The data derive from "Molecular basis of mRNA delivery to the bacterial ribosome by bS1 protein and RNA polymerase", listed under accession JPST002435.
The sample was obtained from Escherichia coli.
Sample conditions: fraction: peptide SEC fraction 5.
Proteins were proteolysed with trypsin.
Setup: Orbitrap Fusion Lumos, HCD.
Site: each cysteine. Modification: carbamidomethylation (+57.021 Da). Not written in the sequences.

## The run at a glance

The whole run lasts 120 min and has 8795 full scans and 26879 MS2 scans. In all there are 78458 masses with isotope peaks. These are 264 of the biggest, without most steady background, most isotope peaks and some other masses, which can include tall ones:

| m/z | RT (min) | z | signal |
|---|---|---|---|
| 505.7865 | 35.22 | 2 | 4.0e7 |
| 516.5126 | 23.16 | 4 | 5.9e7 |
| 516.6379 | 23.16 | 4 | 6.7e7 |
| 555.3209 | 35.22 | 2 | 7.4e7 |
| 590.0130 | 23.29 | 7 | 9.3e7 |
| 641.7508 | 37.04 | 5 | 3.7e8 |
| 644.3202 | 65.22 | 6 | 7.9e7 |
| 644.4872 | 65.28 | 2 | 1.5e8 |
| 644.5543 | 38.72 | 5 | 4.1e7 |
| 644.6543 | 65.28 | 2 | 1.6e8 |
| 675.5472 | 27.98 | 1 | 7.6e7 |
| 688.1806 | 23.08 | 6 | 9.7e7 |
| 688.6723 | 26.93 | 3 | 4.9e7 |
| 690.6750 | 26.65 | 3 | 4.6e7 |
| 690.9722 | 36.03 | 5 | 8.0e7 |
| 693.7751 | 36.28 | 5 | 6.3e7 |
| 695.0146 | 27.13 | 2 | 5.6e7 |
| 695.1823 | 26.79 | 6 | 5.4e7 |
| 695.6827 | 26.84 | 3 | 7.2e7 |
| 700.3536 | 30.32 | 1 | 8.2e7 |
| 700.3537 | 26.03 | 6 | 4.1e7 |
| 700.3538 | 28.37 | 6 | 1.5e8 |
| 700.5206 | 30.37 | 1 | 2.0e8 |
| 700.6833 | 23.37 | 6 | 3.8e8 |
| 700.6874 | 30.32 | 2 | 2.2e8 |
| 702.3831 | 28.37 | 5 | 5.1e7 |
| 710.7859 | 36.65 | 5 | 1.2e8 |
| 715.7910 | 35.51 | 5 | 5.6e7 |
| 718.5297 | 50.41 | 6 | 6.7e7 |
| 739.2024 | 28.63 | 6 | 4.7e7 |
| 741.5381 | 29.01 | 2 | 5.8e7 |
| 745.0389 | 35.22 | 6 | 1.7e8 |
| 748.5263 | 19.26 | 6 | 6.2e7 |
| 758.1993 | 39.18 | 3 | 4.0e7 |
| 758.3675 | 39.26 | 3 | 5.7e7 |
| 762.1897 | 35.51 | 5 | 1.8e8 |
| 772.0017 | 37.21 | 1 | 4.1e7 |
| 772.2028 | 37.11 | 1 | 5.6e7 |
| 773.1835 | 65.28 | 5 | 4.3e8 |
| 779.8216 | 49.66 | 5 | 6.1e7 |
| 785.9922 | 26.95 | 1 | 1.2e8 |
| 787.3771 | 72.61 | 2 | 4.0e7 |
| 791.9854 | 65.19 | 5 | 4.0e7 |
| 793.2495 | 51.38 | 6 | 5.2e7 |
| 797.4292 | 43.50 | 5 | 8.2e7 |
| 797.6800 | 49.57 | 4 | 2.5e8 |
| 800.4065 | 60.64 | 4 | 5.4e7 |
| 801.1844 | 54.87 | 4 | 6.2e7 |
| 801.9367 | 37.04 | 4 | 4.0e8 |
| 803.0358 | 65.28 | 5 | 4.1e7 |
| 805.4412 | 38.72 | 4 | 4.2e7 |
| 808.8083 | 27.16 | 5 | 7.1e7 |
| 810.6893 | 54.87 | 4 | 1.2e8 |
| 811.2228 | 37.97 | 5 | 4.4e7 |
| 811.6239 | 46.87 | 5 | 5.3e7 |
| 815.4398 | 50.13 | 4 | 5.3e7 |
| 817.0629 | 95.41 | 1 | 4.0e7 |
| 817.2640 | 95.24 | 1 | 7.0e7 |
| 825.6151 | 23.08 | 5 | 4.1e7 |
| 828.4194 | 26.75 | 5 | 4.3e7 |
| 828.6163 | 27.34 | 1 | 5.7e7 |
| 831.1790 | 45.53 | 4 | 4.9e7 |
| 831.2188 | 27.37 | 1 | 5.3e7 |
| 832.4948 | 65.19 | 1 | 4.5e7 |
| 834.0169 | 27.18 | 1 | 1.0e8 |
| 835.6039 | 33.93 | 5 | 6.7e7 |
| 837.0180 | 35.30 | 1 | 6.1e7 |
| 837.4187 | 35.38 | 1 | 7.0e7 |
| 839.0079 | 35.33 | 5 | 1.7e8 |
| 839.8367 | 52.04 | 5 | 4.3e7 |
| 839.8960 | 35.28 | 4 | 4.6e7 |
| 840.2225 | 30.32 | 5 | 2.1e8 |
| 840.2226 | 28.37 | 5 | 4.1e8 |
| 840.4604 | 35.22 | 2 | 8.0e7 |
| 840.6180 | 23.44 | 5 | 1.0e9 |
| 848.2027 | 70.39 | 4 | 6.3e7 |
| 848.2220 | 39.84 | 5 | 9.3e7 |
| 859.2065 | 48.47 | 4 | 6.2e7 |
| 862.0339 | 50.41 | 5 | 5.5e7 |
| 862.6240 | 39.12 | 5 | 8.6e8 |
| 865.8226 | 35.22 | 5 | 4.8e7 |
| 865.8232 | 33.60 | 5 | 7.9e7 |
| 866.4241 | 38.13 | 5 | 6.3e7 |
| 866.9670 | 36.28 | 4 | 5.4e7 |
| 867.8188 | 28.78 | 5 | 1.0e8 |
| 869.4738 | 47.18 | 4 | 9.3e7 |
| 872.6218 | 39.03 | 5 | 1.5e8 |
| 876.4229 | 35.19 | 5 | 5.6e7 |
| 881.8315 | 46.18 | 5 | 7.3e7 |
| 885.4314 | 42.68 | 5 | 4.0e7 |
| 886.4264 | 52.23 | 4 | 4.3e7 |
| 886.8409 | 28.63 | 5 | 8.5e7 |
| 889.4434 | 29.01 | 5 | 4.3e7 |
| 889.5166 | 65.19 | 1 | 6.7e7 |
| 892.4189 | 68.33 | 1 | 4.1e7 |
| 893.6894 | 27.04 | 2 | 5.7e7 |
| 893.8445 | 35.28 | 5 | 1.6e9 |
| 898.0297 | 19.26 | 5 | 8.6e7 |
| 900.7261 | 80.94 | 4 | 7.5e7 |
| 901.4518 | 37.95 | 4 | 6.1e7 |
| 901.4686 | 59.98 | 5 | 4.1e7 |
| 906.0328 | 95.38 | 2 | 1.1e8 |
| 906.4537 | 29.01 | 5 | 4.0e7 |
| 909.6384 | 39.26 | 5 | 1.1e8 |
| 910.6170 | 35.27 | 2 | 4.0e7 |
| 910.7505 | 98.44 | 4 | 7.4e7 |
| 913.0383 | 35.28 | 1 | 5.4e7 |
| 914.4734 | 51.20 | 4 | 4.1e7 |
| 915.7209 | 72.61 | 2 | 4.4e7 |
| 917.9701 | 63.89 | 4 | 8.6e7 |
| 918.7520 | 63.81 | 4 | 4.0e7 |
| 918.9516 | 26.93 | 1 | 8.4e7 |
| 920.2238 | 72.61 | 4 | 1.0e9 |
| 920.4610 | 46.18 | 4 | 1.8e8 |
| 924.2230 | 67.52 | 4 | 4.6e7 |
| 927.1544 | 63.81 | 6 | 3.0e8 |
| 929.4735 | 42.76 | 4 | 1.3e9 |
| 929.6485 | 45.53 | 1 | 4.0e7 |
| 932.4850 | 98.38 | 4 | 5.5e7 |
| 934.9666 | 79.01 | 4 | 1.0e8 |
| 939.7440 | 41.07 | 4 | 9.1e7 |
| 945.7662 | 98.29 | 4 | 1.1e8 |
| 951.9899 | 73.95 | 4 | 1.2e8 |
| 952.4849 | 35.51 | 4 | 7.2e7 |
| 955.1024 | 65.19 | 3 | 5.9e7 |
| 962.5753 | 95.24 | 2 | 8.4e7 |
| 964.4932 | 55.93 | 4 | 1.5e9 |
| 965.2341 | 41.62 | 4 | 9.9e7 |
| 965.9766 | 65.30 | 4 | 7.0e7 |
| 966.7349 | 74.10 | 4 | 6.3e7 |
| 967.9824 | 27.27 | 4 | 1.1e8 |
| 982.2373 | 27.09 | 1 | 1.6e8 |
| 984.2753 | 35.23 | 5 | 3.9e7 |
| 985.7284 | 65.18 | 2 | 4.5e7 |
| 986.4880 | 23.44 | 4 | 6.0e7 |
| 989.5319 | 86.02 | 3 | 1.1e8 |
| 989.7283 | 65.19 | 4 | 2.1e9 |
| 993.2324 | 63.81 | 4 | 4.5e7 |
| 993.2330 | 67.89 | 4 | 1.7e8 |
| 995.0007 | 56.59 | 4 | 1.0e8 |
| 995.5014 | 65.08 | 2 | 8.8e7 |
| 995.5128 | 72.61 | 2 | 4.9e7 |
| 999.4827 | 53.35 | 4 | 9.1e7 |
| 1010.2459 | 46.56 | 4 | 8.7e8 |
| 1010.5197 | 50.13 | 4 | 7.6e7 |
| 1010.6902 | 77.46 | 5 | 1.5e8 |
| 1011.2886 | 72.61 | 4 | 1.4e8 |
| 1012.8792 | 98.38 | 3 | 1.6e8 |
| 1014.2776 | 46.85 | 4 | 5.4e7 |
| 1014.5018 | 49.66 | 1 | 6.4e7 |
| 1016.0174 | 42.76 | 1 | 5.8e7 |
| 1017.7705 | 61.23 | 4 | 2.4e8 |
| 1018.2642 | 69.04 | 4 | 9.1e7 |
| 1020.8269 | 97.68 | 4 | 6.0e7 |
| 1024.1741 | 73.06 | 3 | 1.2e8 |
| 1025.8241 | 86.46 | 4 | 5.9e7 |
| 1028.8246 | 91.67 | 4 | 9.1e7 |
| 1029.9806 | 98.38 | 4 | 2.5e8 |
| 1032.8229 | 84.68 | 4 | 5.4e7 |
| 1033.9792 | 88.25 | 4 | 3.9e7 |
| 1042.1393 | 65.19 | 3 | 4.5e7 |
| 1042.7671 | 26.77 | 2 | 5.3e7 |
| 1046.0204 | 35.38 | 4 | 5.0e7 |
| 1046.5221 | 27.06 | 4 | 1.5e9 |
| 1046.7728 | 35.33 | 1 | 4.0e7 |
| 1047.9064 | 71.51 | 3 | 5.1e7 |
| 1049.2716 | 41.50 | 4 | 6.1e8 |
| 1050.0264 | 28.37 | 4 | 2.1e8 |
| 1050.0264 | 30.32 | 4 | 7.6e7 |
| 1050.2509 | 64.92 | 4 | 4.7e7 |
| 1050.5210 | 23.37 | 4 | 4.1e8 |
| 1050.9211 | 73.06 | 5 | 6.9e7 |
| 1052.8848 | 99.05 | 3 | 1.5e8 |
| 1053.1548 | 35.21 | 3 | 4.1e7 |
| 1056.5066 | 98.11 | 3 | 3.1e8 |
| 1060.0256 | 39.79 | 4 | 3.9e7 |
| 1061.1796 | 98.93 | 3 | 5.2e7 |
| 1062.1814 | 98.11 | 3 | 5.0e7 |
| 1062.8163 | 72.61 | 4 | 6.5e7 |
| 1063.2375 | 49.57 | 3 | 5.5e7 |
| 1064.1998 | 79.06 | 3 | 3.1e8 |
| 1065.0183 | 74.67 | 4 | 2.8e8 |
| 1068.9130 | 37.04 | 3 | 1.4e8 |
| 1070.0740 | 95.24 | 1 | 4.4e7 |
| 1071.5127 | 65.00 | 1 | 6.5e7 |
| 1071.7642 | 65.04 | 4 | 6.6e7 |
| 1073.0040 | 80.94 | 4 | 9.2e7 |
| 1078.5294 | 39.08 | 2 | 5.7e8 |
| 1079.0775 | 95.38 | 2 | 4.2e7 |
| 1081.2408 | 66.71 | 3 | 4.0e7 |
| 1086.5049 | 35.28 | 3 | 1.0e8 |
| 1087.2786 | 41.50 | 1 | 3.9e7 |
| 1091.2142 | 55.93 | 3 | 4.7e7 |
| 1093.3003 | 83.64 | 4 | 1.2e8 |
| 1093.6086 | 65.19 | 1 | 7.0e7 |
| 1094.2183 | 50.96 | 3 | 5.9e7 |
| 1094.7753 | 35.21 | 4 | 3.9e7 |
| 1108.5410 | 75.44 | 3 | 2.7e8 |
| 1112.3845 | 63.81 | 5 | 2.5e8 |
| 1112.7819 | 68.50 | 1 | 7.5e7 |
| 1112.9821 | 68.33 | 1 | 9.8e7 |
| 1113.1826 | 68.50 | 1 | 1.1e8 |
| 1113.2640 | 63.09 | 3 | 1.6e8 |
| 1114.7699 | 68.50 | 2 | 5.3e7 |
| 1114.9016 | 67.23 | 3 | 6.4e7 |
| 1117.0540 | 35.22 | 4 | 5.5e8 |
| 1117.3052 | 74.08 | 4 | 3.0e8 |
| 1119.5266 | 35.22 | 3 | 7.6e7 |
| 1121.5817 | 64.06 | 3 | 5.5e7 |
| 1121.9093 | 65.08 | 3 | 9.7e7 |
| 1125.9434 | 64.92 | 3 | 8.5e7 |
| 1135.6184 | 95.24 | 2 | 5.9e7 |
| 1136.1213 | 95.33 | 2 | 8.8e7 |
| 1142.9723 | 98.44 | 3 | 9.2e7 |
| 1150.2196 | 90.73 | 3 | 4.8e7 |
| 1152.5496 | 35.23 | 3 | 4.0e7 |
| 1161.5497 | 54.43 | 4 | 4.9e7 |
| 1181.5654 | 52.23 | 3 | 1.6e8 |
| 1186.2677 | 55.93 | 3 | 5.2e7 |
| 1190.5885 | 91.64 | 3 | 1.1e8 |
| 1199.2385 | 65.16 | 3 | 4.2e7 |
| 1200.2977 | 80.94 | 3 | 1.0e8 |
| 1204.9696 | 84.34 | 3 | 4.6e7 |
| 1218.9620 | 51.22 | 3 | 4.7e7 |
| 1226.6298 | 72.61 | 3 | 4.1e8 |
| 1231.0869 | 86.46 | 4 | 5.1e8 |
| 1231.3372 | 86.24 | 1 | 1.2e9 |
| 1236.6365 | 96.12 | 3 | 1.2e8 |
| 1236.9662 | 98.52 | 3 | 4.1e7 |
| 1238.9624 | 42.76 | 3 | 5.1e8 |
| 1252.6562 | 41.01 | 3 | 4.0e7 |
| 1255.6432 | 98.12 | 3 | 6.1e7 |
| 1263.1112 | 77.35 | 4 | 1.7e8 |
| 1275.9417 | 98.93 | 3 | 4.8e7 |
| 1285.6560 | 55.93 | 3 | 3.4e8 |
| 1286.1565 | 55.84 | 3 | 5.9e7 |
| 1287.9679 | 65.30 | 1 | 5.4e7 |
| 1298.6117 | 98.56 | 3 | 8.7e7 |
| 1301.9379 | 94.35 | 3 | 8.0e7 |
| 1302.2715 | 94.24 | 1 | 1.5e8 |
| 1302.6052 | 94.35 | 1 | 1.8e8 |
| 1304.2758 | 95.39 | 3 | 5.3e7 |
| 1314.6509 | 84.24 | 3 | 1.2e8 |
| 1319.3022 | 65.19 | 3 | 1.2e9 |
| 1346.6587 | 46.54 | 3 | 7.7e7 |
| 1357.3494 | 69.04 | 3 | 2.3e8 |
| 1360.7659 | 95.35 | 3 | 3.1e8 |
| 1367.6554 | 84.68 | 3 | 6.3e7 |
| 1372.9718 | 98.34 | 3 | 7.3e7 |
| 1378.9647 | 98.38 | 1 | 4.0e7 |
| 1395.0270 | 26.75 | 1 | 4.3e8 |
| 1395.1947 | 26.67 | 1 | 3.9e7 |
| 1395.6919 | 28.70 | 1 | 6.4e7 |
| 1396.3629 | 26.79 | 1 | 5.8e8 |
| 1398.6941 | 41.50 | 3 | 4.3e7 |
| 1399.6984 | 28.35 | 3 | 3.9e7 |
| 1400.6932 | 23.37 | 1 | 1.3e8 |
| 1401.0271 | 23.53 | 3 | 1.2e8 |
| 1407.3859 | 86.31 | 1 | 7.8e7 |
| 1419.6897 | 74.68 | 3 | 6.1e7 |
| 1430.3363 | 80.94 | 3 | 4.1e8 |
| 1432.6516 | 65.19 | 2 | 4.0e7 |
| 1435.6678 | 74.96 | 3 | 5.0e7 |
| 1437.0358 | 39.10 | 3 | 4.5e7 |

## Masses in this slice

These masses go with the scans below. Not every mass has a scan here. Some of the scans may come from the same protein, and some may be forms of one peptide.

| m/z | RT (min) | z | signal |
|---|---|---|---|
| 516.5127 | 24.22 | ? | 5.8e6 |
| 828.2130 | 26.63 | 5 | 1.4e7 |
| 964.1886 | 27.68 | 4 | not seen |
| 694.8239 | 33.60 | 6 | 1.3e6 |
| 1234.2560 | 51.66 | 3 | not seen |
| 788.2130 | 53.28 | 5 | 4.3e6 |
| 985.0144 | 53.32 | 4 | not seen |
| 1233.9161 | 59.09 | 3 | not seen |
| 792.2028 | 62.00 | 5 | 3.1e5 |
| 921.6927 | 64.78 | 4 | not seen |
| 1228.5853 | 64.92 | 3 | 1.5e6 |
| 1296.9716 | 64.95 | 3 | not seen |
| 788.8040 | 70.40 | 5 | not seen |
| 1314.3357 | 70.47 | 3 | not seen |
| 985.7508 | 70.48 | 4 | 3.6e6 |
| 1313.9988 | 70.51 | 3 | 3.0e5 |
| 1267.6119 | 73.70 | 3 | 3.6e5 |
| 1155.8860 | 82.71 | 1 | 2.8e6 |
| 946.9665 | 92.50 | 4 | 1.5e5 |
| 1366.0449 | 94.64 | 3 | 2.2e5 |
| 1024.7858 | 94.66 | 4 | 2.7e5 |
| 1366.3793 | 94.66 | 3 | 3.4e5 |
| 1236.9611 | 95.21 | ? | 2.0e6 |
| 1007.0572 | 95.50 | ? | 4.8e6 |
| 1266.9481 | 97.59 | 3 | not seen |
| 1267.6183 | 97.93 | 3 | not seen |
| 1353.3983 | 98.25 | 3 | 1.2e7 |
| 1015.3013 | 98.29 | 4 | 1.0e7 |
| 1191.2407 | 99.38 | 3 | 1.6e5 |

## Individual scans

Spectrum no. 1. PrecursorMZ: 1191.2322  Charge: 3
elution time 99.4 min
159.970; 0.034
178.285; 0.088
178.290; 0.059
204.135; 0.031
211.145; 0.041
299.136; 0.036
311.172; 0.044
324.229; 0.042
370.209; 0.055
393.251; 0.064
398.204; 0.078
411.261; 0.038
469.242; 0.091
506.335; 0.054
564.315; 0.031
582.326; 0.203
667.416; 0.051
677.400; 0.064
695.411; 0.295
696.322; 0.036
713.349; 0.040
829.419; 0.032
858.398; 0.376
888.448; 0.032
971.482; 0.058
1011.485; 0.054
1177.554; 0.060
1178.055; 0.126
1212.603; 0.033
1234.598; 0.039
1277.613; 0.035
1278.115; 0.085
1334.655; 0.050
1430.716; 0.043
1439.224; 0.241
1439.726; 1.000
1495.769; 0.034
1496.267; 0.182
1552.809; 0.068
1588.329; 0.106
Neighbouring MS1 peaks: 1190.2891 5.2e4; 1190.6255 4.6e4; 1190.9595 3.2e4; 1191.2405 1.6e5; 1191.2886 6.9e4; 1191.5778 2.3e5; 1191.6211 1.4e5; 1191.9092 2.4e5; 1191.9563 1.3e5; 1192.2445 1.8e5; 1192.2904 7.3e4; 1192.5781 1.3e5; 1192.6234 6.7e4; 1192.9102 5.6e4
Potential peptides: {"VEEFAAQLGSDIVLQCDVAEDASIDTMFAELGK": "tentative, 60%", "other": "tentative, 40%"}
From: Enoyl-[acyl-carrier-protein] reductase [NADH] FabI (fabI, P0AEK5), if the peptide is right
Interpreted peaks:
398.204	y7(2+)
1011.485	y9
888.448	b8
204.135	y2

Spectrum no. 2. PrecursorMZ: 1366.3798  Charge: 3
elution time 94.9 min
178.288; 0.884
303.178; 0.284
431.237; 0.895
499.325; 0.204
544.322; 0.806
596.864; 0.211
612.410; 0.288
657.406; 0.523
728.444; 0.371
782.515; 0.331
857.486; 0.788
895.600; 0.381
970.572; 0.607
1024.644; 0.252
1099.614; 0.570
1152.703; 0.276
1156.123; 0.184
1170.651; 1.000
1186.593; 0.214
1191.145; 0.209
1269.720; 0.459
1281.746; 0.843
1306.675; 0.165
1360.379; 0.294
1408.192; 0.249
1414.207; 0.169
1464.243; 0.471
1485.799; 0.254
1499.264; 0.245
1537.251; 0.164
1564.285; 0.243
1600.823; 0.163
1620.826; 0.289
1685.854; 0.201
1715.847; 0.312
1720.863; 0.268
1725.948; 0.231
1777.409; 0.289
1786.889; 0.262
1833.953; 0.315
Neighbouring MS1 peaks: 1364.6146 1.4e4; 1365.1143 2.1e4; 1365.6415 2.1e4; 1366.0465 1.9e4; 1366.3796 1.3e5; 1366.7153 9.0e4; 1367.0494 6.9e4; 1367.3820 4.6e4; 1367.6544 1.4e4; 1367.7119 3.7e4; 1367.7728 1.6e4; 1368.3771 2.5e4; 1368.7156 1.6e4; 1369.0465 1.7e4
Potential peptides: {"KLSAVLGLLEQEPEAFLQSGAQADDSEVAEIEALIQQR isolated at M+1": "good, 90%"}
From: Cysteine--tRNA ligase (cysS, P21888)
Interpreted peaks:
1170.651	y10
431.237	y3
1281.746	b12
544.322	y4
857.486	y7
970.572	y8
1099.614	y9
657.406	y5
1269.720	y11
895.600	b9
728.444	y6
782.515	b8
1715.847	y15
1360.379	p-NH3(3+)
612.410	b6
303.178	y2
1152.703	b11
1786.889	y16
1485.799	y13
1024.644	b10
1408.192	y26(2+)
1499.264	b29(2+)
1725.948	b16
1191.145	b23(2+)
499.325	b5
1414.207	b27(2+)
1600.823	y14

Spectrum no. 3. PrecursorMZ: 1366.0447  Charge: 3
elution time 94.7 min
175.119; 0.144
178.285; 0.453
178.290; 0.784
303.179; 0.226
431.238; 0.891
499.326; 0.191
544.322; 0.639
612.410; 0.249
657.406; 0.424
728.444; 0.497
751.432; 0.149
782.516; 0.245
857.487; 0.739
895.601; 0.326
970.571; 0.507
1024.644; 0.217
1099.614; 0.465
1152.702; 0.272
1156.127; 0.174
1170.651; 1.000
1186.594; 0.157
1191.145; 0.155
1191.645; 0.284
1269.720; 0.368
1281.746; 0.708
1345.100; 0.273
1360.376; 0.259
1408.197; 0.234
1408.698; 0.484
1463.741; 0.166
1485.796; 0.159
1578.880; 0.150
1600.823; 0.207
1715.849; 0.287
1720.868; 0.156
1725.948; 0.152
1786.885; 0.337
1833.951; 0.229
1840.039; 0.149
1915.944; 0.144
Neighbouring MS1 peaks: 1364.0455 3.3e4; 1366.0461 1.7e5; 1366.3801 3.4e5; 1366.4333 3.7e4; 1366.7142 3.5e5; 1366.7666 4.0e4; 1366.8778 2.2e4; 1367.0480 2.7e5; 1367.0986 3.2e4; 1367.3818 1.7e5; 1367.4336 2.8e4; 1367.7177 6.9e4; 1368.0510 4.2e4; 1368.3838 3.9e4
Potential peptides: {"KLSAVLGLLEQEPEAFLQSGAQADDSEVAEIEALIQQR": "firm, 99%"}
From: Cysteine--tRNA ligase (cysS, P21888)
Interpreted peaks:
1170.651	y10
431.238	y3
857.487	y7
1281.746	b12
544.322	y4
970.571	y8
728.444	y6
1408.698	y26(2+)+i
1099.614	y9
657.406	y5
1269.720	y11
1786.885	y16
895.601	b9
1715.849	y15
1191.645	b23(2+)+i
1152.702	b11
1360.376	p-NH3(3+)
612.410	b6
782.516	b8
1408.197	y26(2+)
303.179	y2
1024.644	b10
1600.823	y14
499.326	b5
1463.741	b28(2+)
1485.796	y13
1191.145	b23(2+)
1725.948	b16
1578.880	b15
175.119	y1

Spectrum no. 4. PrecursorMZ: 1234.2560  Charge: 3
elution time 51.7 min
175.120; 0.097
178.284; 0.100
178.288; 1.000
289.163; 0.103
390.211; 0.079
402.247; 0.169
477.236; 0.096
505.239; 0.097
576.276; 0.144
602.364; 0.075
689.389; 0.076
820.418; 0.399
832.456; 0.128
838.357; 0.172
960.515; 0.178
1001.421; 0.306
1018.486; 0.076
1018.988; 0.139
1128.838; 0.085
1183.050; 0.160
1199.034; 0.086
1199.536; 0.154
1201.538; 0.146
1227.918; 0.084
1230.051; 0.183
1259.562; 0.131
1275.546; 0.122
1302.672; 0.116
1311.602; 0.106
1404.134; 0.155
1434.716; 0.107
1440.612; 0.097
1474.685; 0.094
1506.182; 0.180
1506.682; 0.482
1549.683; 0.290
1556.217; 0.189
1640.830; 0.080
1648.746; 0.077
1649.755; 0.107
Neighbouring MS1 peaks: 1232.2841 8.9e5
Potential peptides: {"IYAELVGFGMSSDAYHMTSPPENGAGAALAM(+15.99)ANALR isolated at M+1": "tentative, 55%", "other": "tentative, 45%"}
From: 3-oxoacyl-[acyl-carrier-protein] synthase 2 (fabF, P0AAI7), if the peptide is right
Interpreted peaks:
1506.682	y30(2+)+i
820.418	y17(2+)
1506.182	y30(2+)
1404.134	y28(2+)
175.120	y1
477.236	b4
1227.918	p-H2O(3+)
689.389	b6

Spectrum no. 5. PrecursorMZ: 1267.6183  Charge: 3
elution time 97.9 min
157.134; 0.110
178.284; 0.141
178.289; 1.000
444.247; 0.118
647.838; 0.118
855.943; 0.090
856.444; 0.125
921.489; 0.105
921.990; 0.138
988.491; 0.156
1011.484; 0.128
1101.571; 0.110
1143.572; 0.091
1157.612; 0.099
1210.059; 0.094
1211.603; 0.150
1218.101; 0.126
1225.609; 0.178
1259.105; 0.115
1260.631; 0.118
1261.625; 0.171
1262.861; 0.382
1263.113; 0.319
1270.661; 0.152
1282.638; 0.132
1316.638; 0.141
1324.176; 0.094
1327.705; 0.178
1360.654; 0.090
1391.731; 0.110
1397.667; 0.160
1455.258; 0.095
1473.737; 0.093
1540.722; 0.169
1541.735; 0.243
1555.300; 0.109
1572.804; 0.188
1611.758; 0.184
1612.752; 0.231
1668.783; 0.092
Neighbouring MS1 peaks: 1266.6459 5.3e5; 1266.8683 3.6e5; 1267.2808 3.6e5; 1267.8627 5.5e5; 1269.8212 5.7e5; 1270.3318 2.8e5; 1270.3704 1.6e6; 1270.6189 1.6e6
Potential peptides: {"GRVEEFAAQLGSDIVLQCDVAEDASIDTM(+15.99)FAELGK": "tentative, 60%", "other": "tentative, 40%"}
From: Enoyl-[acyl-carrier-protein] reductase [NADH] FabI (fabI, P0AEK5), if the peptide is right
Interpreted peaks:
1572.804	b15
988.491	b9
1101.571	b10
1473.737	b14
1360.654	b13

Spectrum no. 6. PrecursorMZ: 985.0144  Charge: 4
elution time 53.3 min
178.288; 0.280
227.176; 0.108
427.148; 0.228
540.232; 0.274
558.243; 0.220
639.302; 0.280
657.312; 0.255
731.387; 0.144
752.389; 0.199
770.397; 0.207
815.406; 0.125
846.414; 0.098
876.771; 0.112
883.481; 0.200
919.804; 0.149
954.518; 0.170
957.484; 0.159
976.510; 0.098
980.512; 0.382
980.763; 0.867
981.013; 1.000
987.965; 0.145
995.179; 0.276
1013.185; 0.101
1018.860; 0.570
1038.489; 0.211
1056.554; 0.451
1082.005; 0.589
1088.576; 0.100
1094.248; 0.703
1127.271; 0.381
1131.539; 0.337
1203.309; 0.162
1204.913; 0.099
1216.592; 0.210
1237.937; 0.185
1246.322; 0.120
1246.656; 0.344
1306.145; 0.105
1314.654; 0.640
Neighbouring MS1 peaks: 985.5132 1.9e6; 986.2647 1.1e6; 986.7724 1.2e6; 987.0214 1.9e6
Potential peptides: {"EAEDLVLIALNKPVGIVSTTEDGERDNIVDFVNHSK": "good, 90%"}
From: Dual-specificity RNA pseudouridine synthase RluF (rluF, Q8X4L9)
Interpreted peaks:
981.013	p-NH3(4+)+i
980.763	p-NH3(4+)
1094.248	y30(3+)
1314.654	y24(2+)
1082.005	y19(2+)
1018.860	y28(3+)
1056.554	y29(3+)
980.512	p-H2O(4+)
1127.271	y31(3+)
1246.656	y34(3+)+i
1131.539	y20(2+)
639.302	b6-H2O
995.179	y27(3+)
540.232	b5-H2O
657.312	b6
427.148	b4-H2O
558.243	b5
1038.489	y18(2+)
1216.592	y22(2+)
770.397	b7
883.481	b8
752.389	b7-H2O
954.518	b9
1203.309	y33(3+)
957.484	y26(3+)
987.965	y17(2+)
731.387	y6
815.406	y14(2+)
1246.322	y34(3+)
876.771	y24(3+)
227.176	LI internal
1306.145	y24-NH3(2+)
846.414	y7

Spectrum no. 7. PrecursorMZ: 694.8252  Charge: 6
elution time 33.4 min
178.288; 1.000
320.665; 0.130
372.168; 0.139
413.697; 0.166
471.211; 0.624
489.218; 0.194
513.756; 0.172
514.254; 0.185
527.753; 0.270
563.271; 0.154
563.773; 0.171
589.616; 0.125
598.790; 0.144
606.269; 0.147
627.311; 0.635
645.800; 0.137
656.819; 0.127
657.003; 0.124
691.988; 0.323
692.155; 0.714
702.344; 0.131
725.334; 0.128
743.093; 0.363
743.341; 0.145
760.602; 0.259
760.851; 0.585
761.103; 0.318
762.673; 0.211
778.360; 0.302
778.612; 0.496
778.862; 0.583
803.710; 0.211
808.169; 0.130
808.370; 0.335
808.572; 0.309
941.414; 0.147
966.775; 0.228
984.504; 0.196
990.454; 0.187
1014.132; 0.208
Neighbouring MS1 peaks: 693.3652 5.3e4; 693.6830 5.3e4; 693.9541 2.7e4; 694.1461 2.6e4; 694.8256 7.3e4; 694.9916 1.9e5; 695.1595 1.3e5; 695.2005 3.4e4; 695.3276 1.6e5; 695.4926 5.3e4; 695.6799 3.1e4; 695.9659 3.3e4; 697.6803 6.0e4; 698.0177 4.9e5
Potential peptides: {"KPNYHADDIAAACDTLHEFDLPEHLVVDFSHGNCQK": "good, 90%"}
From: Phospho-2-dehydro-3-deoxyheptonate aldolase, Trp-sensitive (aroH, Q8X5W4)
Interpreted peaks:
692.155	p-NH3(6+)+i
627.311	y16(3+)
471.211	b8(2+)
808.370	b7-H2O
691.988	p-NH3(6+)
527.753	b9(2+)
489.218	y8(2+)
514.254	y13(3+)
563.773	b10(2+)+i
413.697	b7(2+)
563.271	b10(2+)
606.269	y5
941.414	b8
598.790	b11(2+)
372.168	y6(2+)
645.800	y11(2+)
702.344	y12(2+)
320.665	b5(2+)
589.616	y15(3+)

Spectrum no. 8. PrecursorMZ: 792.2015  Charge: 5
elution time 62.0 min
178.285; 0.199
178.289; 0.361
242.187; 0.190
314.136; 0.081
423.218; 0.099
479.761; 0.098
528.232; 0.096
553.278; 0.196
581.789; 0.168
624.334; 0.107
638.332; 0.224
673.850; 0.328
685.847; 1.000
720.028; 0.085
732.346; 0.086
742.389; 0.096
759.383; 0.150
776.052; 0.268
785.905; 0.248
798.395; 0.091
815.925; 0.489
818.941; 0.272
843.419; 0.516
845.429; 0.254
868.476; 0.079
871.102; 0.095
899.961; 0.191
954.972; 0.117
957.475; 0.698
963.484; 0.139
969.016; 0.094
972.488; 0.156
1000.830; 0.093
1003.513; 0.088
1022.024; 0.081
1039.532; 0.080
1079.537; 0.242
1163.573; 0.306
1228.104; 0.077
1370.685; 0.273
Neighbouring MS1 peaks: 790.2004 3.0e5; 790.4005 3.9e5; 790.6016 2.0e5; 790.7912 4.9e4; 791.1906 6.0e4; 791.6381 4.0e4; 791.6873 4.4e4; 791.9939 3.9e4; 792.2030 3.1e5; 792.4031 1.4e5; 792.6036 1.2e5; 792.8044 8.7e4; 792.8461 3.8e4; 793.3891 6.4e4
Potential peptides: {"GHHTDIAIIM(+15.99)GLAGNLPDTVDIDSIPSFIQDVNTHGR isolated at M+1": "firm, 99%"}
From: L-serine dehydratase 2 (sdaB, P30744)
Interpreted peaks:
685.847	y12(2+)
957.475	y17(2+)
843.419	y15(2+)
815.925	b16(2+)
673.850	b13(2+)
1163.573	y21(2+)
1370.685	y12
776.052	y21(3+)
845.429	b8
785.905	y14(2+)
1079.537	b21(2+)
638.332	b12(2+)
553.278	b10(2+)
899.961	y16(2+)
581.789	b11(2+)
972.488	b19(2+)
759.383	b15(2+)
963.484	b19-H2O(2+)
423.218	b8(2+)
479.761	b9(2+)
528.232	PDTVD internal
742.389	y13(2+)
798.395	y7
732.346	b7
720.028	b21(3+)
314.136	b3-H2O
1022.024	b20(2+)
1039.532	y9
1228.104	b24-H2O(2+)

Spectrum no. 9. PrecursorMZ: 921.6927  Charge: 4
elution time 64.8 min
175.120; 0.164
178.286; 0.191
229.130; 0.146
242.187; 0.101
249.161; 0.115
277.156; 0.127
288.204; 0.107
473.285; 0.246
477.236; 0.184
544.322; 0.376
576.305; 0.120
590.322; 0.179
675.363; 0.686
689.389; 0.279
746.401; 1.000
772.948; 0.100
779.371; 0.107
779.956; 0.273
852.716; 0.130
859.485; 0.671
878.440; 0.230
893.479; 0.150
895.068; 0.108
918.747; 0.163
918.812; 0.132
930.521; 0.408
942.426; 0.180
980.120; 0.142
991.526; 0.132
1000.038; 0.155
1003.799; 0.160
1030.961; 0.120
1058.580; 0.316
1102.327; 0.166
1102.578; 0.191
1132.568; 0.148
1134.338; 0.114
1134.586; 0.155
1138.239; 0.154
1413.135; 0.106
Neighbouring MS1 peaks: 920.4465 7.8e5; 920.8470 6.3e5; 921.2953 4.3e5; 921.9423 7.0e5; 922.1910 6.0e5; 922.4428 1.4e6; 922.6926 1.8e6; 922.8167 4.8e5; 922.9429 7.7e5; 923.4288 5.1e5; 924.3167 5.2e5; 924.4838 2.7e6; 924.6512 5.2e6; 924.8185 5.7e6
Potential peptides: {"IYAELVGFGMSSDAYHMTSPPENGAGAALAMANALR": "good, 90%"}
From: 3-oxoacyl-[acyl-carrier-protein] synthase 2 (fabF, P0AAI7)
Interpreted peaks:
675.363	y6
859.485	y8
930.521	y9
544.322	y5
1058.580	y11
689.389	b6
473.285	y4
477.236	b4
590.322	b5
175.120	y1
893.479	b8
980.120	y29(3+)
277.156	b2
1030.961	b19(2+)
249.161	a2
288.204	y2
1413.135	b28(2+)

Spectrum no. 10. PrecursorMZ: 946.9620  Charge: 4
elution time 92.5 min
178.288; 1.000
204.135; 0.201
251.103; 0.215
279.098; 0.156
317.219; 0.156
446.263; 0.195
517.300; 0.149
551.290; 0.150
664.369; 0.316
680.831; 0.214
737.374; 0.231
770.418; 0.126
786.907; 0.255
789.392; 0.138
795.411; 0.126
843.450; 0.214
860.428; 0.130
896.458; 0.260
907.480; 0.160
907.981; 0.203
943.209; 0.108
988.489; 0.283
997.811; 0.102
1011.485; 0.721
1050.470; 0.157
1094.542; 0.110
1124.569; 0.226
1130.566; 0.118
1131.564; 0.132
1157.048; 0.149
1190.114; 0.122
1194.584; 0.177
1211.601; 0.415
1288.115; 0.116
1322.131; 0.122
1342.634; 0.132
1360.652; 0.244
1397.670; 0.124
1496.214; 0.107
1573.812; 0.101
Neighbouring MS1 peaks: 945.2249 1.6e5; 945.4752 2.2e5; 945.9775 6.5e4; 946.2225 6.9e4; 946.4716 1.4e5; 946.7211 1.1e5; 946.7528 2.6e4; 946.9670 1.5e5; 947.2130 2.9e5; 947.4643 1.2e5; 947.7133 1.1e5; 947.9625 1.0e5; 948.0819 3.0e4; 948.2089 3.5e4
Potential peptides: {"GRVEEFAAQLGSDIVLQCDVAEDASIDTMFAELGK": "firm, 99%"}
From: Enoyl-[acyl-carrier-protein] reductase [NADH] FabI (fabI, P0AEK5)
Interpreted peaks:
1011.485	y9
1211.601	y11
664.369	y6
988.489	b9
896.458	y8
786.907	b15(2+)
1360.652	b13
737.374	b14(2+)
1124.569	y10
680.831	b13(2+)
843.450	b16(2+)
907.981	b17(2+)+i
204.135	y2
446.263	y4
1194.584	b22(2+)
907.480	b17(2+)
1050.470	y19(2+)
317.219	y3
551.290	b10(2+)
517.300	y5
789.392	b7
1342.634	y25(2+)
860.428	b8
795.411	y7
1397.670	y13
1322.131	b25-H2O(2+)
1094.542	b20(2+)

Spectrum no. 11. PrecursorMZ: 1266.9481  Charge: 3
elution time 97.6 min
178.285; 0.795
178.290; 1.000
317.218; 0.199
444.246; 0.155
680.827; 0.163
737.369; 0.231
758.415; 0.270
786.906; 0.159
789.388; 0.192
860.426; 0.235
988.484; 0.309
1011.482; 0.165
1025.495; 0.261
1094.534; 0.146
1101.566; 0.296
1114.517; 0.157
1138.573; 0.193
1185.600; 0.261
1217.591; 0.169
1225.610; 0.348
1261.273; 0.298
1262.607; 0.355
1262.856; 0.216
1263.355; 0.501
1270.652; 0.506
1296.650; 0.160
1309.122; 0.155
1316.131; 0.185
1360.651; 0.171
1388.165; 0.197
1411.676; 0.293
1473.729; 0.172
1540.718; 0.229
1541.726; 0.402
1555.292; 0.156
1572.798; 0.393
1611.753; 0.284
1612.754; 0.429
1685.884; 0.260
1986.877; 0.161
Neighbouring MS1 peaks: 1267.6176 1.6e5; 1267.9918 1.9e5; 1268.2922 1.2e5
Potential peptides: {"GRVEEFAAQLGSDIVLQCDVAEDASIDTMFAE(+14.02)LGK": "speculative, 25%", "GRVEEFAAQLGSDIVLQCDVAEDASID(+14.02)TMFAELGK": "speculative, 10%", "other": "fair, 65%"}
These differ only in where the modification sits.
From: Enoyl-[acyl-carrier-protein] reductase [NADH] FabI (fabI, P0AEK5), if the peptide is right
Interpreted peaks (top candidate):
1612.754	y15+i
1541.726	y14+i
1572.798	b15
1225.610	y11
988.484	b9
1261.273	p-NH3(3+)
1101.566	b10
1411.676	y13
1611.753	y15
1025.495	y9
1685.884	b16
860.426	b8
737.369	b14(2+)
1540.718	y14
317.218	y3
1138.573	y10
789.388	b7
1473.729	b14
1360.651	b13
680.827	b13(2+)
1296.650	y12
786.906	b15(2+)
1094.534	b20(2+)

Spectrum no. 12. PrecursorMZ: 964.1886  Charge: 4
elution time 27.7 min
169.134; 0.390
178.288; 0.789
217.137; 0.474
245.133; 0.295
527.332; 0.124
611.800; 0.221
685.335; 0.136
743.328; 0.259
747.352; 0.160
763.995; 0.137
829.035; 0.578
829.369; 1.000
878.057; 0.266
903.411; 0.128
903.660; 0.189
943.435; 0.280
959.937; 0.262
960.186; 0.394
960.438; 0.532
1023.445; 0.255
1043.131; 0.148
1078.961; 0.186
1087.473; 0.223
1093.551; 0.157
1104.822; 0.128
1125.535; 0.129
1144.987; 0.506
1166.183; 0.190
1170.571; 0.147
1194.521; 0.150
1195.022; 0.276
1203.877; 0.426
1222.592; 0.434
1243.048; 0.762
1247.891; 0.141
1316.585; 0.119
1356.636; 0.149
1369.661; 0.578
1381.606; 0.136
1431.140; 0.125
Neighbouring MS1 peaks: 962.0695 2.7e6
Potential peptides: {"LMLANGQHEVEFPVDQCMNFHADNLSLHENGMR": "good, 90%"}
From: L-serine dehydratase 2 (sdaB, P30744)
Interpreted peaks:
829.369	y21(3+)+i
1243.048	y21(2+)
829.035	y21(3+)
1369.661	b12
960.438	p-NH3(4+)+2i
1144.987	y19(2+)
217.137	a2
1222.592	b11
1203.877	y31(3+)
960.186	p-NH3(4+)+i
245.133	b2
1195.022	y20(2+)+i
878.057	y22(3+)
959.937	p-NH3(4+)
743.328	y6
1023.445	y17(2+)
1087.473	y18(2+)
611.800	b11(2+)
1166.183	y30(3+)
1078.961	y18-NH3(2+)
747.352	y13(2+)
1093.551	b10
1194.521	y20(2+)
1356.636	y12
1170.571	y10
685.335	b12(2+)
1316.585	y22(2+)

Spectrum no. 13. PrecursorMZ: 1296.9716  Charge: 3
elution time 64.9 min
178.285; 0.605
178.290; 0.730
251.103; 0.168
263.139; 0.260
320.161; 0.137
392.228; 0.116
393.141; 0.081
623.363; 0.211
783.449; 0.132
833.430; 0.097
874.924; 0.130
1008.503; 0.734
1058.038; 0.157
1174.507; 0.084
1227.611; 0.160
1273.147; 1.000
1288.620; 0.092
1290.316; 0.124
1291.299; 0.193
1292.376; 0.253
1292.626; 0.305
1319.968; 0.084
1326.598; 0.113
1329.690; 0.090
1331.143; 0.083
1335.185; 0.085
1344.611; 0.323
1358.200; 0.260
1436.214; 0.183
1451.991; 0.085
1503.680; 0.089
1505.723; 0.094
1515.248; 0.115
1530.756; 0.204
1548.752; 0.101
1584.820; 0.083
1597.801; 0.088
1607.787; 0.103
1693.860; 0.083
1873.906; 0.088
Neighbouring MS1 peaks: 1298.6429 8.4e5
Potential peptides: {"GGEELETLCNAGIPFSVVPGITAASGCSAYSGIPLTHR": "tentative, 60%", "other": "tentative, 40%"}
From: Siroheme synthase (cysG, P0AEA9), if the peptide is right
Interpreted peaks:
1273.147	y25(2+)
1008.503	y20(2+)
1344.611	b13
1358.200	y27(2+)
623.363	y5
1530.756	y30(2+)
1291.299	p-NH3(3+)
251.103	YS internal
1058.038	y21(2+)
874.924	y17(2+)
1326.598	b13-H2O
1505.723	y14
1329.690	y26(2+)
1873.906	b18
1174.507	b11

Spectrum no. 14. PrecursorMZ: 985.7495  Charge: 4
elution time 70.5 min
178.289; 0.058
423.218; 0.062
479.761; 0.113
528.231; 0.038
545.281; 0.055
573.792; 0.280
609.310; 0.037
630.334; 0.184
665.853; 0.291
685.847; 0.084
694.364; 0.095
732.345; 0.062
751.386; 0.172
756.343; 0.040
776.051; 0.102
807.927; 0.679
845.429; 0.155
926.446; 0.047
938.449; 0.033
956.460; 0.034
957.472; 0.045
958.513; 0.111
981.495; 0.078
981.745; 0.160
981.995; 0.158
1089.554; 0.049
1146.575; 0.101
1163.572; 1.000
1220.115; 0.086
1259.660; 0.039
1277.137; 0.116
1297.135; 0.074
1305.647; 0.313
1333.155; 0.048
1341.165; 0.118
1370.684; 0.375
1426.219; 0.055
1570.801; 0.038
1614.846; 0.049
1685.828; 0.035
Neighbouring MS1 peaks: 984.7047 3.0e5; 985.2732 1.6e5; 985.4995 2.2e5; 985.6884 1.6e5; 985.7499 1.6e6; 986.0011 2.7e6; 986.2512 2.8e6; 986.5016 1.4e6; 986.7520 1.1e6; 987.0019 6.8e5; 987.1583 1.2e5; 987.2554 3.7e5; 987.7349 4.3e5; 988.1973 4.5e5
Potential peptides: {"GHHTDIAIIMGLAGNLPDTVDIDSIPSFIQDVNTHGR": "good, 90%"}
From: L-serine dehydratase 2 (sdaB, P30744)
Interpreted peaks:
1163.572	y21(2+)
807.927	b16(2+)
1370.684	y12
1305.647	y24(2+)
665.853	b13(2+)
573.792	b11(2+)
630.334	b12(2+)
751.386	b15(2+)
981.745	p-NH3(4+)+i
981.995	p-NH3(4+)+2i
845.429	b8
1341.165	y25(2+)
1277.137	y23(2+)
479.761	b9(2+)
958.513	b9
776.051	y21(3+)
1146.575	b11
694.364	b14(2+)
1220.115	y22(2+)
685.847	y12(2+)
981.495	p-NH3(4+)
1297.135	y24-NH3(2+)
732.345	b7
423.218	b8(2+)
1426.219	y27(2+)
545.281	b10(2+)
1089.554	b10
1614.846	b16
926.446	y8
957.472	y17(2+)
1259.660	b12
528.231	PDTVD internal
1570.801	y14
1685.828	y15

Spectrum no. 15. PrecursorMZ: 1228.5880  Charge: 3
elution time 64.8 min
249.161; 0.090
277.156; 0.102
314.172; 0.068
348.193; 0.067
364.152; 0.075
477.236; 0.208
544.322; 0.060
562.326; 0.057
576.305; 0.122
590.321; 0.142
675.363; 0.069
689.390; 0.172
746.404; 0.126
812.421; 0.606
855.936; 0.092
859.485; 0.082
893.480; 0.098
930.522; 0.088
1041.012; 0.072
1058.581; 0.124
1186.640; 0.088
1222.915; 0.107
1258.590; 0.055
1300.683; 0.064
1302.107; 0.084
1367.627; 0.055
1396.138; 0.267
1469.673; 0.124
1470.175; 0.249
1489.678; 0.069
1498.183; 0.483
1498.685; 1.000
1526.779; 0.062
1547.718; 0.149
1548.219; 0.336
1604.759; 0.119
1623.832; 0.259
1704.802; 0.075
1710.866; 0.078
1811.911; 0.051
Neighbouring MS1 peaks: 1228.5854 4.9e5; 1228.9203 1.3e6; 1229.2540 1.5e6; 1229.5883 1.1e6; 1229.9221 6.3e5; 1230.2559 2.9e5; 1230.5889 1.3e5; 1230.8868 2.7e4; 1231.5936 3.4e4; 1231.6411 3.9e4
Same neutral mass as scan 9, in a different charge state and at about the same time. Recurring here: scan 9's b5, b6, b8, y5, y6, y8, y9 and y11.
Potential peptides: {"IYAELVGFGMSSDAYHMTSPPENGAGAALAMANALR": "firm, 99%"}
From: 3-oxoacyl-[acyl-carrier-protein] synthase 2 (fabF, P0AAI7)
Interpreted peaks:
1498.685	y30(2+)+i
812.421	y17(2+)
1498.183	y30(2+)
1548.219	y31(2+)+i
1396.138	y28(2+)
1623.832	y17
1470.175	b29(2+)+i
477.236	b4
689.390	b6
1547.718	y31(2+)
590.321	b5
746.404	b7
1469.673	b29(2+)
1058.581	y11
1222.915	p-NH3(3+)
277.156	b2
893.480	b8
855.936	y18(2+)
249.161	a2
1186.640	y13
930.522	y9
1302.107	y26(2+)
859.485	y8
1710.866	y18
364.152	YAE internal
1489.678	y30-NH3(2+)
675.363	y6
314.172	AEL internal
348.193	b3
1300.683	y14
1526.779	y16
544.322	y5
562.326	a5
1258.590	y25(2+)
1367.627	y27(2+)
1811.911	y19

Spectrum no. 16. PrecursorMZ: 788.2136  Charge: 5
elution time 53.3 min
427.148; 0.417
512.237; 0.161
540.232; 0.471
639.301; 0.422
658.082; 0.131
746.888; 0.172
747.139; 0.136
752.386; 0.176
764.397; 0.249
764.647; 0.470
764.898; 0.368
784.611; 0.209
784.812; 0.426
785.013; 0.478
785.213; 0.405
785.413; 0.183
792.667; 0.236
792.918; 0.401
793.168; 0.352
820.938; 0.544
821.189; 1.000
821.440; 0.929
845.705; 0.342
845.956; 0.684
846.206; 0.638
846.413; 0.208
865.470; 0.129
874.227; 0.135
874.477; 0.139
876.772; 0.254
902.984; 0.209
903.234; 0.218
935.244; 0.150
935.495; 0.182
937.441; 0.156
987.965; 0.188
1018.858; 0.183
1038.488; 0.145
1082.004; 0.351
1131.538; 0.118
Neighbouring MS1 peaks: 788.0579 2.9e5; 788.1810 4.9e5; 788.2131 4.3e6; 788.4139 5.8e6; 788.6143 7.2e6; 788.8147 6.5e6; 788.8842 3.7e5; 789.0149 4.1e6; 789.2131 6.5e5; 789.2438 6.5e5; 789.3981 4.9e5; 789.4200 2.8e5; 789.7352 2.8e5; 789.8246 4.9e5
The same neutral mass as scan 6, at another charge and at about the same time. The peaks in common include scan 6's y7, y17(2+), y18(2+), y19(2+), y20(2+), y24(3+) and y28(3+).
Potential peptides: {"EAEDLVLIALNKPVGIVSTTEDGERDNIVDFVNHSK": "tentative, 60%", "other": "tentative, 40%"}
From: Dual-specificity RNA pseudouridine synthase RluF (rluF, Q8X4L9), if the peptide is right
Interpreted peaks:
785.013	p-NH3(5+)+i
540.232	b5-H2O
784.812	p-NH3(5+)
639.301	b6-H2O
427.148	b4-H2O
785.213	p-NH3(5+)+2i
1082.004	y19(2+)
876.772	y24(3+)
784.611	p-H2O(5+)
846.413	y7
987.965	y17(2+)
1018.858	y28(3+)
785.413	p-NH3(5+)+3i
752.386	b7-H2O
937.441	y16(2+)
1038.488	y18(2+)
865.470	b8-H2O
1131.538	y20(2+)

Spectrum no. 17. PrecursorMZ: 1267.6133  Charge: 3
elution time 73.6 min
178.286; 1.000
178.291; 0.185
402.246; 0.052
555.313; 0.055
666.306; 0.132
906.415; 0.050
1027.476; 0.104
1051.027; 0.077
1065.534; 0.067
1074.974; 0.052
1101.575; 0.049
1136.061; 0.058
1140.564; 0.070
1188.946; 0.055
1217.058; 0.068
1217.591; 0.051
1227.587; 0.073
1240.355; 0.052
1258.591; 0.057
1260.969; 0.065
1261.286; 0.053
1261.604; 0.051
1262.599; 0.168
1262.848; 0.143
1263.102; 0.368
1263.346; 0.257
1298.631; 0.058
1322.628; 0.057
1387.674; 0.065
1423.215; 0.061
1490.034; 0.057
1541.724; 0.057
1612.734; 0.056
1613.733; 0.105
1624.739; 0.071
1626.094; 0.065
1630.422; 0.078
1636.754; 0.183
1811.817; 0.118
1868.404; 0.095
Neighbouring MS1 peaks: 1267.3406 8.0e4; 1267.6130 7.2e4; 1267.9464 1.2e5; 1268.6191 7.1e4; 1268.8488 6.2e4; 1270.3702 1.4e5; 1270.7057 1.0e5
Compared with scan 10, the neutral mass is about 16.00 Da heavier. Moved by the same mass: that scan's y9 to 1027.476, y10 to 1140.564, y11 to 1227.587.
Potential peptides: {"GRVEEFAAQLGSDIVLQCDVAEDASIDTM(+15.99)FAELGK": "tentative, 60%", "other": "tentative, 40%"}
From: Enoyl-[acyl-carrier-protein] reductase [NADH] FabI (fabI, P0AEK5), if the peptide is right
Interpreted peaks:
1613.733	y15
1027.476	y9
1227.587	y11
1140.564	y10
1387.674	b26(2+)
1298.631	y12
1322.628	b25-NH3(2+)
1261.604	p-H2O(3+)
1101.575	b10

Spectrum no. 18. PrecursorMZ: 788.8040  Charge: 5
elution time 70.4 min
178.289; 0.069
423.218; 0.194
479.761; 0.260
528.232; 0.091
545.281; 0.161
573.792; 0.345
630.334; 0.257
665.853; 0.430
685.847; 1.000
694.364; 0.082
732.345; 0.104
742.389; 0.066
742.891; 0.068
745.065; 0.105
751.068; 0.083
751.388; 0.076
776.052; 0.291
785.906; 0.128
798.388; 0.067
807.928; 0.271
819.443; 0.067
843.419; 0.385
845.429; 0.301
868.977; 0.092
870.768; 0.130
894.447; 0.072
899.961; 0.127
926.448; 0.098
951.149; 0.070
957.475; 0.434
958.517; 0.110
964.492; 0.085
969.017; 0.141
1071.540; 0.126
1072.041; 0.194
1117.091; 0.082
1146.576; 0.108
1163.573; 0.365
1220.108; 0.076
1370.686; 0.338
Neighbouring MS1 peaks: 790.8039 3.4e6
The same neutral mass as scan 14, at another charge and at about the same time. Shared peaks include that scan's b16(2+), y8, y12, y12(2+), y17(2+), y21(2+), y21(3+) and y22(2+).
Potential peptides: {"GHHTDIAIIMGLAGNLPDTVDIDSIPSFIQDVNTHGR": "firm, 99%"}
From: L-serine dehydratase 2 (sdaB, P30744)
Interpreted peaks:
685.847	y12(2+)
957.475	y17(2+)
665.853	b13(2+)
843.419	y15(2+)
1163.573	y21(2+)
573.792	b11(2+)
1370.686	y12
845.429	b8
776.052	y21(3+)
807.928	b16(2+)
479.761	b9(2+)
630.334	b12(2+)
423.218	b8(2+)
1072.041	b21(2+)+i
545.281	b10(2+)
870.768	y24(3+)
785.906	y14(2+)
899.961	y16(2+)
1071.540	b21(2+)
958.517	b9
1146.576	b11
732.345	b7
926.448	y8
528.232	PDTVD internal
964.492	b19(2+)
694.364	b14(2+)
751.388	b15(2+)
1220.108	y22(2+)
894.447	y25(3+)
951.149	y27(3+)
742.891	y13(2+)+i
798.388	y7
742.389	y13(2+)

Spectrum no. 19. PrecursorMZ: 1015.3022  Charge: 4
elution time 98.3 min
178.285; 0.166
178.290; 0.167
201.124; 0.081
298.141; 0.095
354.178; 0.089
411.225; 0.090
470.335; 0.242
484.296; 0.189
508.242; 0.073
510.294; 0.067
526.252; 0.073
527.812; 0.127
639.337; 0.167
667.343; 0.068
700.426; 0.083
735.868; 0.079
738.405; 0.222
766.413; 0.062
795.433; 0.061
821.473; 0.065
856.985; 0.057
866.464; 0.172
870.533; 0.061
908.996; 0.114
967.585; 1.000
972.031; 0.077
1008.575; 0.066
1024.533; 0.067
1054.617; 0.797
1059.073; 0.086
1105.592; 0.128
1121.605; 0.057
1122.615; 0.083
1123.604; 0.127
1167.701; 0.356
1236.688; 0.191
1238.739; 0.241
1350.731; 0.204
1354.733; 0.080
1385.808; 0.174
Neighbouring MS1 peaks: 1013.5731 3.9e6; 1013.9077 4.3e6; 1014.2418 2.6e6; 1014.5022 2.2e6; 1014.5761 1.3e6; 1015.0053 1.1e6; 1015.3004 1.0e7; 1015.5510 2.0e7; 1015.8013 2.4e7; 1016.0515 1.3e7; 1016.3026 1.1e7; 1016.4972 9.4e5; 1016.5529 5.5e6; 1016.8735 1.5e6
Potential peptides: {"EVPEAIVGAGTVLNPQQLAEVTEAGAQFAISPGLTEPLLK": "firm, 99%"}
From: KHG/KDPG aldolase (eda, P0A957)
Interpreted peaks:
967.585	y9
1054.617	y10
1167.701	y11
470.335	y4
1238.739	y12
738.405	b7
1350.731	b14
1236.688	b13
484.296	y9(2+)
1385.808	y13
866.464	b9
639.337	b6
1105.592	b12-H2O
527.812	y10(2+)
1123.604	b12
298.141	PEA internal
411.225	PEAI internal
354.178	PQQ internal
700.426	y6
201.124	a2
1354.733	y26(2+)
972.031	y19(2+)
526.252	b5
508.242	b5-H2O
667.343	PQQLAE internal
510.294	PEAIV internal
1024.533	b11
821.473	y16(2+)
795.433	b8
870.533	y8
1121.605	y22(2+)
856.985	y17(2+)

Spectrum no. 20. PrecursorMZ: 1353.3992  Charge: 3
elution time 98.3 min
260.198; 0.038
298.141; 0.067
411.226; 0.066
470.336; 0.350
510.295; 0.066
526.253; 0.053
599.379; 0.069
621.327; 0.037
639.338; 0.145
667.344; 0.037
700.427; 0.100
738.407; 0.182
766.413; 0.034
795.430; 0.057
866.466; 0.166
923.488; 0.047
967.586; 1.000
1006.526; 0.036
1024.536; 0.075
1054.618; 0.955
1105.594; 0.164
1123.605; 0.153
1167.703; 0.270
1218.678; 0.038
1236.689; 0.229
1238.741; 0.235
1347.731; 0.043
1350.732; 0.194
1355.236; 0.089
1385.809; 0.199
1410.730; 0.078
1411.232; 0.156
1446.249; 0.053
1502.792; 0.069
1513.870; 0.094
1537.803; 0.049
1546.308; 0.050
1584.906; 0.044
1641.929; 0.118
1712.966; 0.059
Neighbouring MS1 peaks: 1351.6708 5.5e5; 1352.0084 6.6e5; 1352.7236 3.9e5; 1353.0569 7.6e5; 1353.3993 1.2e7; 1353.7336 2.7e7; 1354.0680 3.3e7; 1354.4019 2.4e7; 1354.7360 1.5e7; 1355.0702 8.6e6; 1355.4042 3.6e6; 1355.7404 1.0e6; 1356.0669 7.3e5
The same neutral mass as scan 19, in a different charge state and at about the same time. Shared peaks include scan 19's b14, y4, y6, y9, y10, y11, y12 and y13.
Potential peptides: {"EVPEAIVGAGTVLNPQQLAEVTEAGAQFAISPGLTEPLLK": "firm, 99%"}
From: KHG/KDPG aldolase (eda, P0A957)
Interpreted peaks:
967.586	y9
1054.618	y10
470.336	y4
1167.703	y11
1238.741	y12
1236.689	b13
1385.809	y13
1350.732	b14
738.407	b7
866.466	b9
1105.594	b12-H2O
1123.605	b12
639.338	b6
1641.929	y16
700.427	y6
1513.870	y14
1024.536	b11
599.379	y5
298.141	PEA internal
411.226	PEAI internal
510.295	PEAIV internal
1712.966	y17
795.430	b8
526.253	b5
923.488	b10
1584.906	y15
1347.731	p-NH3(3+)
260.198	y2
1218.678	b13-H2O
667.344	PQQLAE internal
621.327	b6-H2O
1006.526	b11-H2O

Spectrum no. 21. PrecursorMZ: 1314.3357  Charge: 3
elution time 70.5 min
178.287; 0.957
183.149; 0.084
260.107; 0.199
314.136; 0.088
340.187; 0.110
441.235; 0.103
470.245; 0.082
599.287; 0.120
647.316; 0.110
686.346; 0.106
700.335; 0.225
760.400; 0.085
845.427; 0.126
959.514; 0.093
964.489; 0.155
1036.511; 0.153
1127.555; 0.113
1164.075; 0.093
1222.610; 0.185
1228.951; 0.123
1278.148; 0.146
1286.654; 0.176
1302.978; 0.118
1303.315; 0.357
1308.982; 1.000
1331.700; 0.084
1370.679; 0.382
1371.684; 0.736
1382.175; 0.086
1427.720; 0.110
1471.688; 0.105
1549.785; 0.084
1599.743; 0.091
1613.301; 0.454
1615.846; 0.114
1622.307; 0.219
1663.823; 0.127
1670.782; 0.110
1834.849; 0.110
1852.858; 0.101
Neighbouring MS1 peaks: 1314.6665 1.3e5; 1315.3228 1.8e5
Potential peptides: {"GHHTDIAIIMGLAGNLPDTVDIDSIPSFIQDVNTHGR isolated at M+1": "speculative, 30%", "GHHTDIAIIMGLAGNLPDTVDIDSIPSFIQDVN(+0.98)THGR": "speculative, 20%", "GHHTDIAIIMGLAGNLPDTVDIDSIPSFIQ(+0.98)DVNTHGR": "speculative, 5%", "other": "tentative, 45%"}
From: L-serine dehydratase 2 (sdaB, P30744), if the peptide is right
Interpreted peaks (top candidate):
1371.684	y12+i
1370.679	y12
964.489	b19(2+)
845.427	b8
314.136	b3-H2O
470.245	y4

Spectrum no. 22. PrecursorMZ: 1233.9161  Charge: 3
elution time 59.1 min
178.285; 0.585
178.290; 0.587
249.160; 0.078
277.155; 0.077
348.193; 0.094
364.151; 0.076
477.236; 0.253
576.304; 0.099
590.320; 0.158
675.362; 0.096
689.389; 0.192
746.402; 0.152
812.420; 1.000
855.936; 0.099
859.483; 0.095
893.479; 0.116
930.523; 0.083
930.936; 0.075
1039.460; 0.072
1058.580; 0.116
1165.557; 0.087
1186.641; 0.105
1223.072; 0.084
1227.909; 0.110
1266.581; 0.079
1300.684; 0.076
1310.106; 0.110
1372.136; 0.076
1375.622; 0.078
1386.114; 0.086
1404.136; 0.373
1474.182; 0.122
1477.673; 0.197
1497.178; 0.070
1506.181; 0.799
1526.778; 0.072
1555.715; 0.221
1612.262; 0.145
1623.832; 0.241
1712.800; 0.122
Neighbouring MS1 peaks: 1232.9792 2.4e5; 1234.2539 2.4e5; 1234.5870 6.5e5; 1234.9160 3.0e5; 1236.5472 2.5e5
Against scan 15, the neutral mass is about 15.98 Da heavier. The peaks in common include scan 15's y9, y11, y13, y14, y16, y17, y17(2+) and y18(2+). Moved by the same mass, divided by the ion's charge: that scan's b29(2+) to 1477.673, y25(2+) to 1266.581, y26(2+) to 1310.106, y27(2+) to 1375.622, y28(2+) to 1404.136.
Potential peptides: {"IYAELVGFGMSSDAYHM(+15.99)TSPPENGAGAALAMANALR": "firm, 99%"}
From: 3-oxoacyl-[acyl-carrier-protein] synthase 2 (fabF, P0AAI7)
Interpreted peaks:
812.420	y17(2+)
1506.181	y30(2+)
1404.136	y28(2+)
477.236	b4
1623.832	y17
1555.715	y31(2+)
1477.673	b29(2+)
689.389	b6
590.320	b5
1612.262	y32(2+)
1474.182	y30-CH4SO(2+)
1058.580	y11
893.479	b8
1227.909	p-H2O(3+)
1310.106	y26(2+)
1186.641	y13
855.936	y18(2+)
675.362	y6
859.483	y8
348.193	b3
1165.557	y23(2+)
1223.072	y24(2+)
930.523	y9
1266.581	y25(2+)
1375.622	y27(2+)
249.160	a2
277.155	b2
1300.684	y14
1372.136	y28-CH4SO(2+)
364.151	YAE internal
1526.778	y16
1497.178	y30-H2O(2+)

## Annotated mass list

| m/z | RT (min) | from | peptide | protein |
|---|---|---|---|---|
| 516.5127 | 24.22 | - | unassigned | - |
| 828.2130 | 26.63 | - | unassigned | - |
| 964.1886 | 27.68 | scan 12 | LMLANGQHEVEFPVDQCMNFHADNLSLHENGMR | sdaB |
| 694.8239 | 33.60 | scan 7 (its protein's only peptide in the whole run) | KPNYHADDIAAACDTLHEFDLPEHLVVDFSHGNCQK | aroH (rests on one peptide) |
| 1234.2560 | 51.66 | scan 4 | IYAELVGFGMSSDAYHMTSPPENGAGAALAM(+15.99)ANALR isolated at M+1 (uncertain) | fabF, if the peptide is right |
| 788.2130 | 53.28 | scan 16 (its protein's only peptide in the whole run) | EAEDLVLIALNKPVGIVSTTEDGERDNIVDFVNHSK (uncertain) | rluF, if the peptide is right (rests on one peptide) |
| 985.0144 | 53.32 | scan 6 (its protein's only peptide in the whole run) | EAEDLVLIALNKPVGIVSTTEDGERDNIVDFVNHSK | rluF (rests on one peptide) |
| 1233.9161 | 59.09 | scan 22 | IYAELVGFGMSSDAYHM(+15.99)TSPPENGAGAALAMANALR | fabF |
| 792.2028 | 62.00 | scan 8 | GHHTDIAIIM(+15.99)GLAGNLPDTVDIDSIPSFIQDVNTHGR isolated at M+1 | sdaB |
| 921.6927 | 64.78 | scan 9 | IYAELVGFGMSSDAYHMTSPPENGAGAALAMANALR | fabF |
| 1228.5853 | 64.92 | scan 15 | IYAELVGFGMSSDAYHMTSPPENGAGAALAMANALR | fabF |
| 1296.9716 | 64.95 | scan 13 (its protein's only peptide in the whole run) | GGEELETLCNAGIPFSVVPGITAASGCSAYSGIPLTHR (uncertain) | cysG, if the peptide is right (rests on one peptide) |
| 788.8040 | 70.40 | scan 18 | GHHTDIAIIMGLAGNLPDTVDIDSIPSFIQDVNTHGR | sdaB |
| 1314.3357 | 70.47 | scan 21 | GHHTDIAIIMGLAGNLPDTVDIDSIPSFIQDVNTHGR isolated at M+1 (only a guess) | sdaB, if the peptide is right |
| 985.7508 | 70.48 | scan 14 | GHHTDIAIIMGLAGNLPDTVDIDSIPSFIQDVNTHGR | sdaB |
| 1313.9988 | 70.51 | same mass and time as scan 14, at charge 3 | GHHTDIAIIMGLAGNLPDTVDIDSIPSFIQDVNTHGR | sdaB |
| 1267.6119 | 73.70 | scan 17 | GRVEEFAAQLGSDIVLQCDVAEDASIDTM(+15.99)FAELGK (uncertain) | fabI, if the peptide is right |
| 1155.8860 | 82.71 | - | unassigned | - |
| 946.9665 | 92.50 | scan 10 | GRVEEFAAQLGSDIVLQCDVAEDASIDTMFAELGK | fabI |
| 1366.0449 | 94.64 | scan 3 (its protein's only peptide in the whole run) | KLSAVLGLLEQEPEAFLQSGAQADDSEVAEIEALIQQR | cysS (rests on one peptide) |
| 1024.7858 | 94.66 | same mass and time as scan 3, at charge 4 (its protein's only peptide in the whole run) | KLSAVLGLLEQEPEAFLQSGAQADDSEVAEIEALIQQR | cysS (rests on one peptide) |
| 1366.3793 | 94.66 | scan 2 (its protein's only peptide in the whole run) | KLSAVLGLLEQEPEAFLQSGAQADDSEVAEIEALIQQR isolated at M+1 | cysS (rests on one peptide) |
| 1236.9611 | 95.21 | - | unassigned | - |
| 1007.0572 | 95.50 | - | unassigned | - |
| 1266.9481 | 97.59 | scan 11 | GRVEEFAAQLGSDIVLQCDVAEDASIDTMFAE(+14.02)LGK (only a guess) | fabI, if the peptide is right |
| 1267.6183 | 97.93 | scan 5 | GRVEEFAAQLGSDIVLQCDVAEDASIDTM(+15.99)FAELGK (uncertain) | fabI, if the peptide is right |
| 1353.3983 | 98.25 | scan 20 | EVPEAIVGAGTVLNPQQLAEVTEAGAQFAISPGLTEPLLK | eda |
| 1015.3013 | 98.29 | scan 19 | EVPEAIVGAGTVLNPQQLAEVTEAGAQFAISPGLTEPLLK | eda |
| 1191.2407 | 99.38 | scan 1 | VEEFAAQLGSDIVLQCDVAEDASIDTMFAELGK (uncertain) | fabI, if the peptide is right |

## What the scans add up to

- Scans 8, 12, 14 and 18: 2 peptides of L-serine dehydratase 2 (sdaB, P30744). These scans cover residues 59-128 of its 455 residues. Scan 21 may belong here too.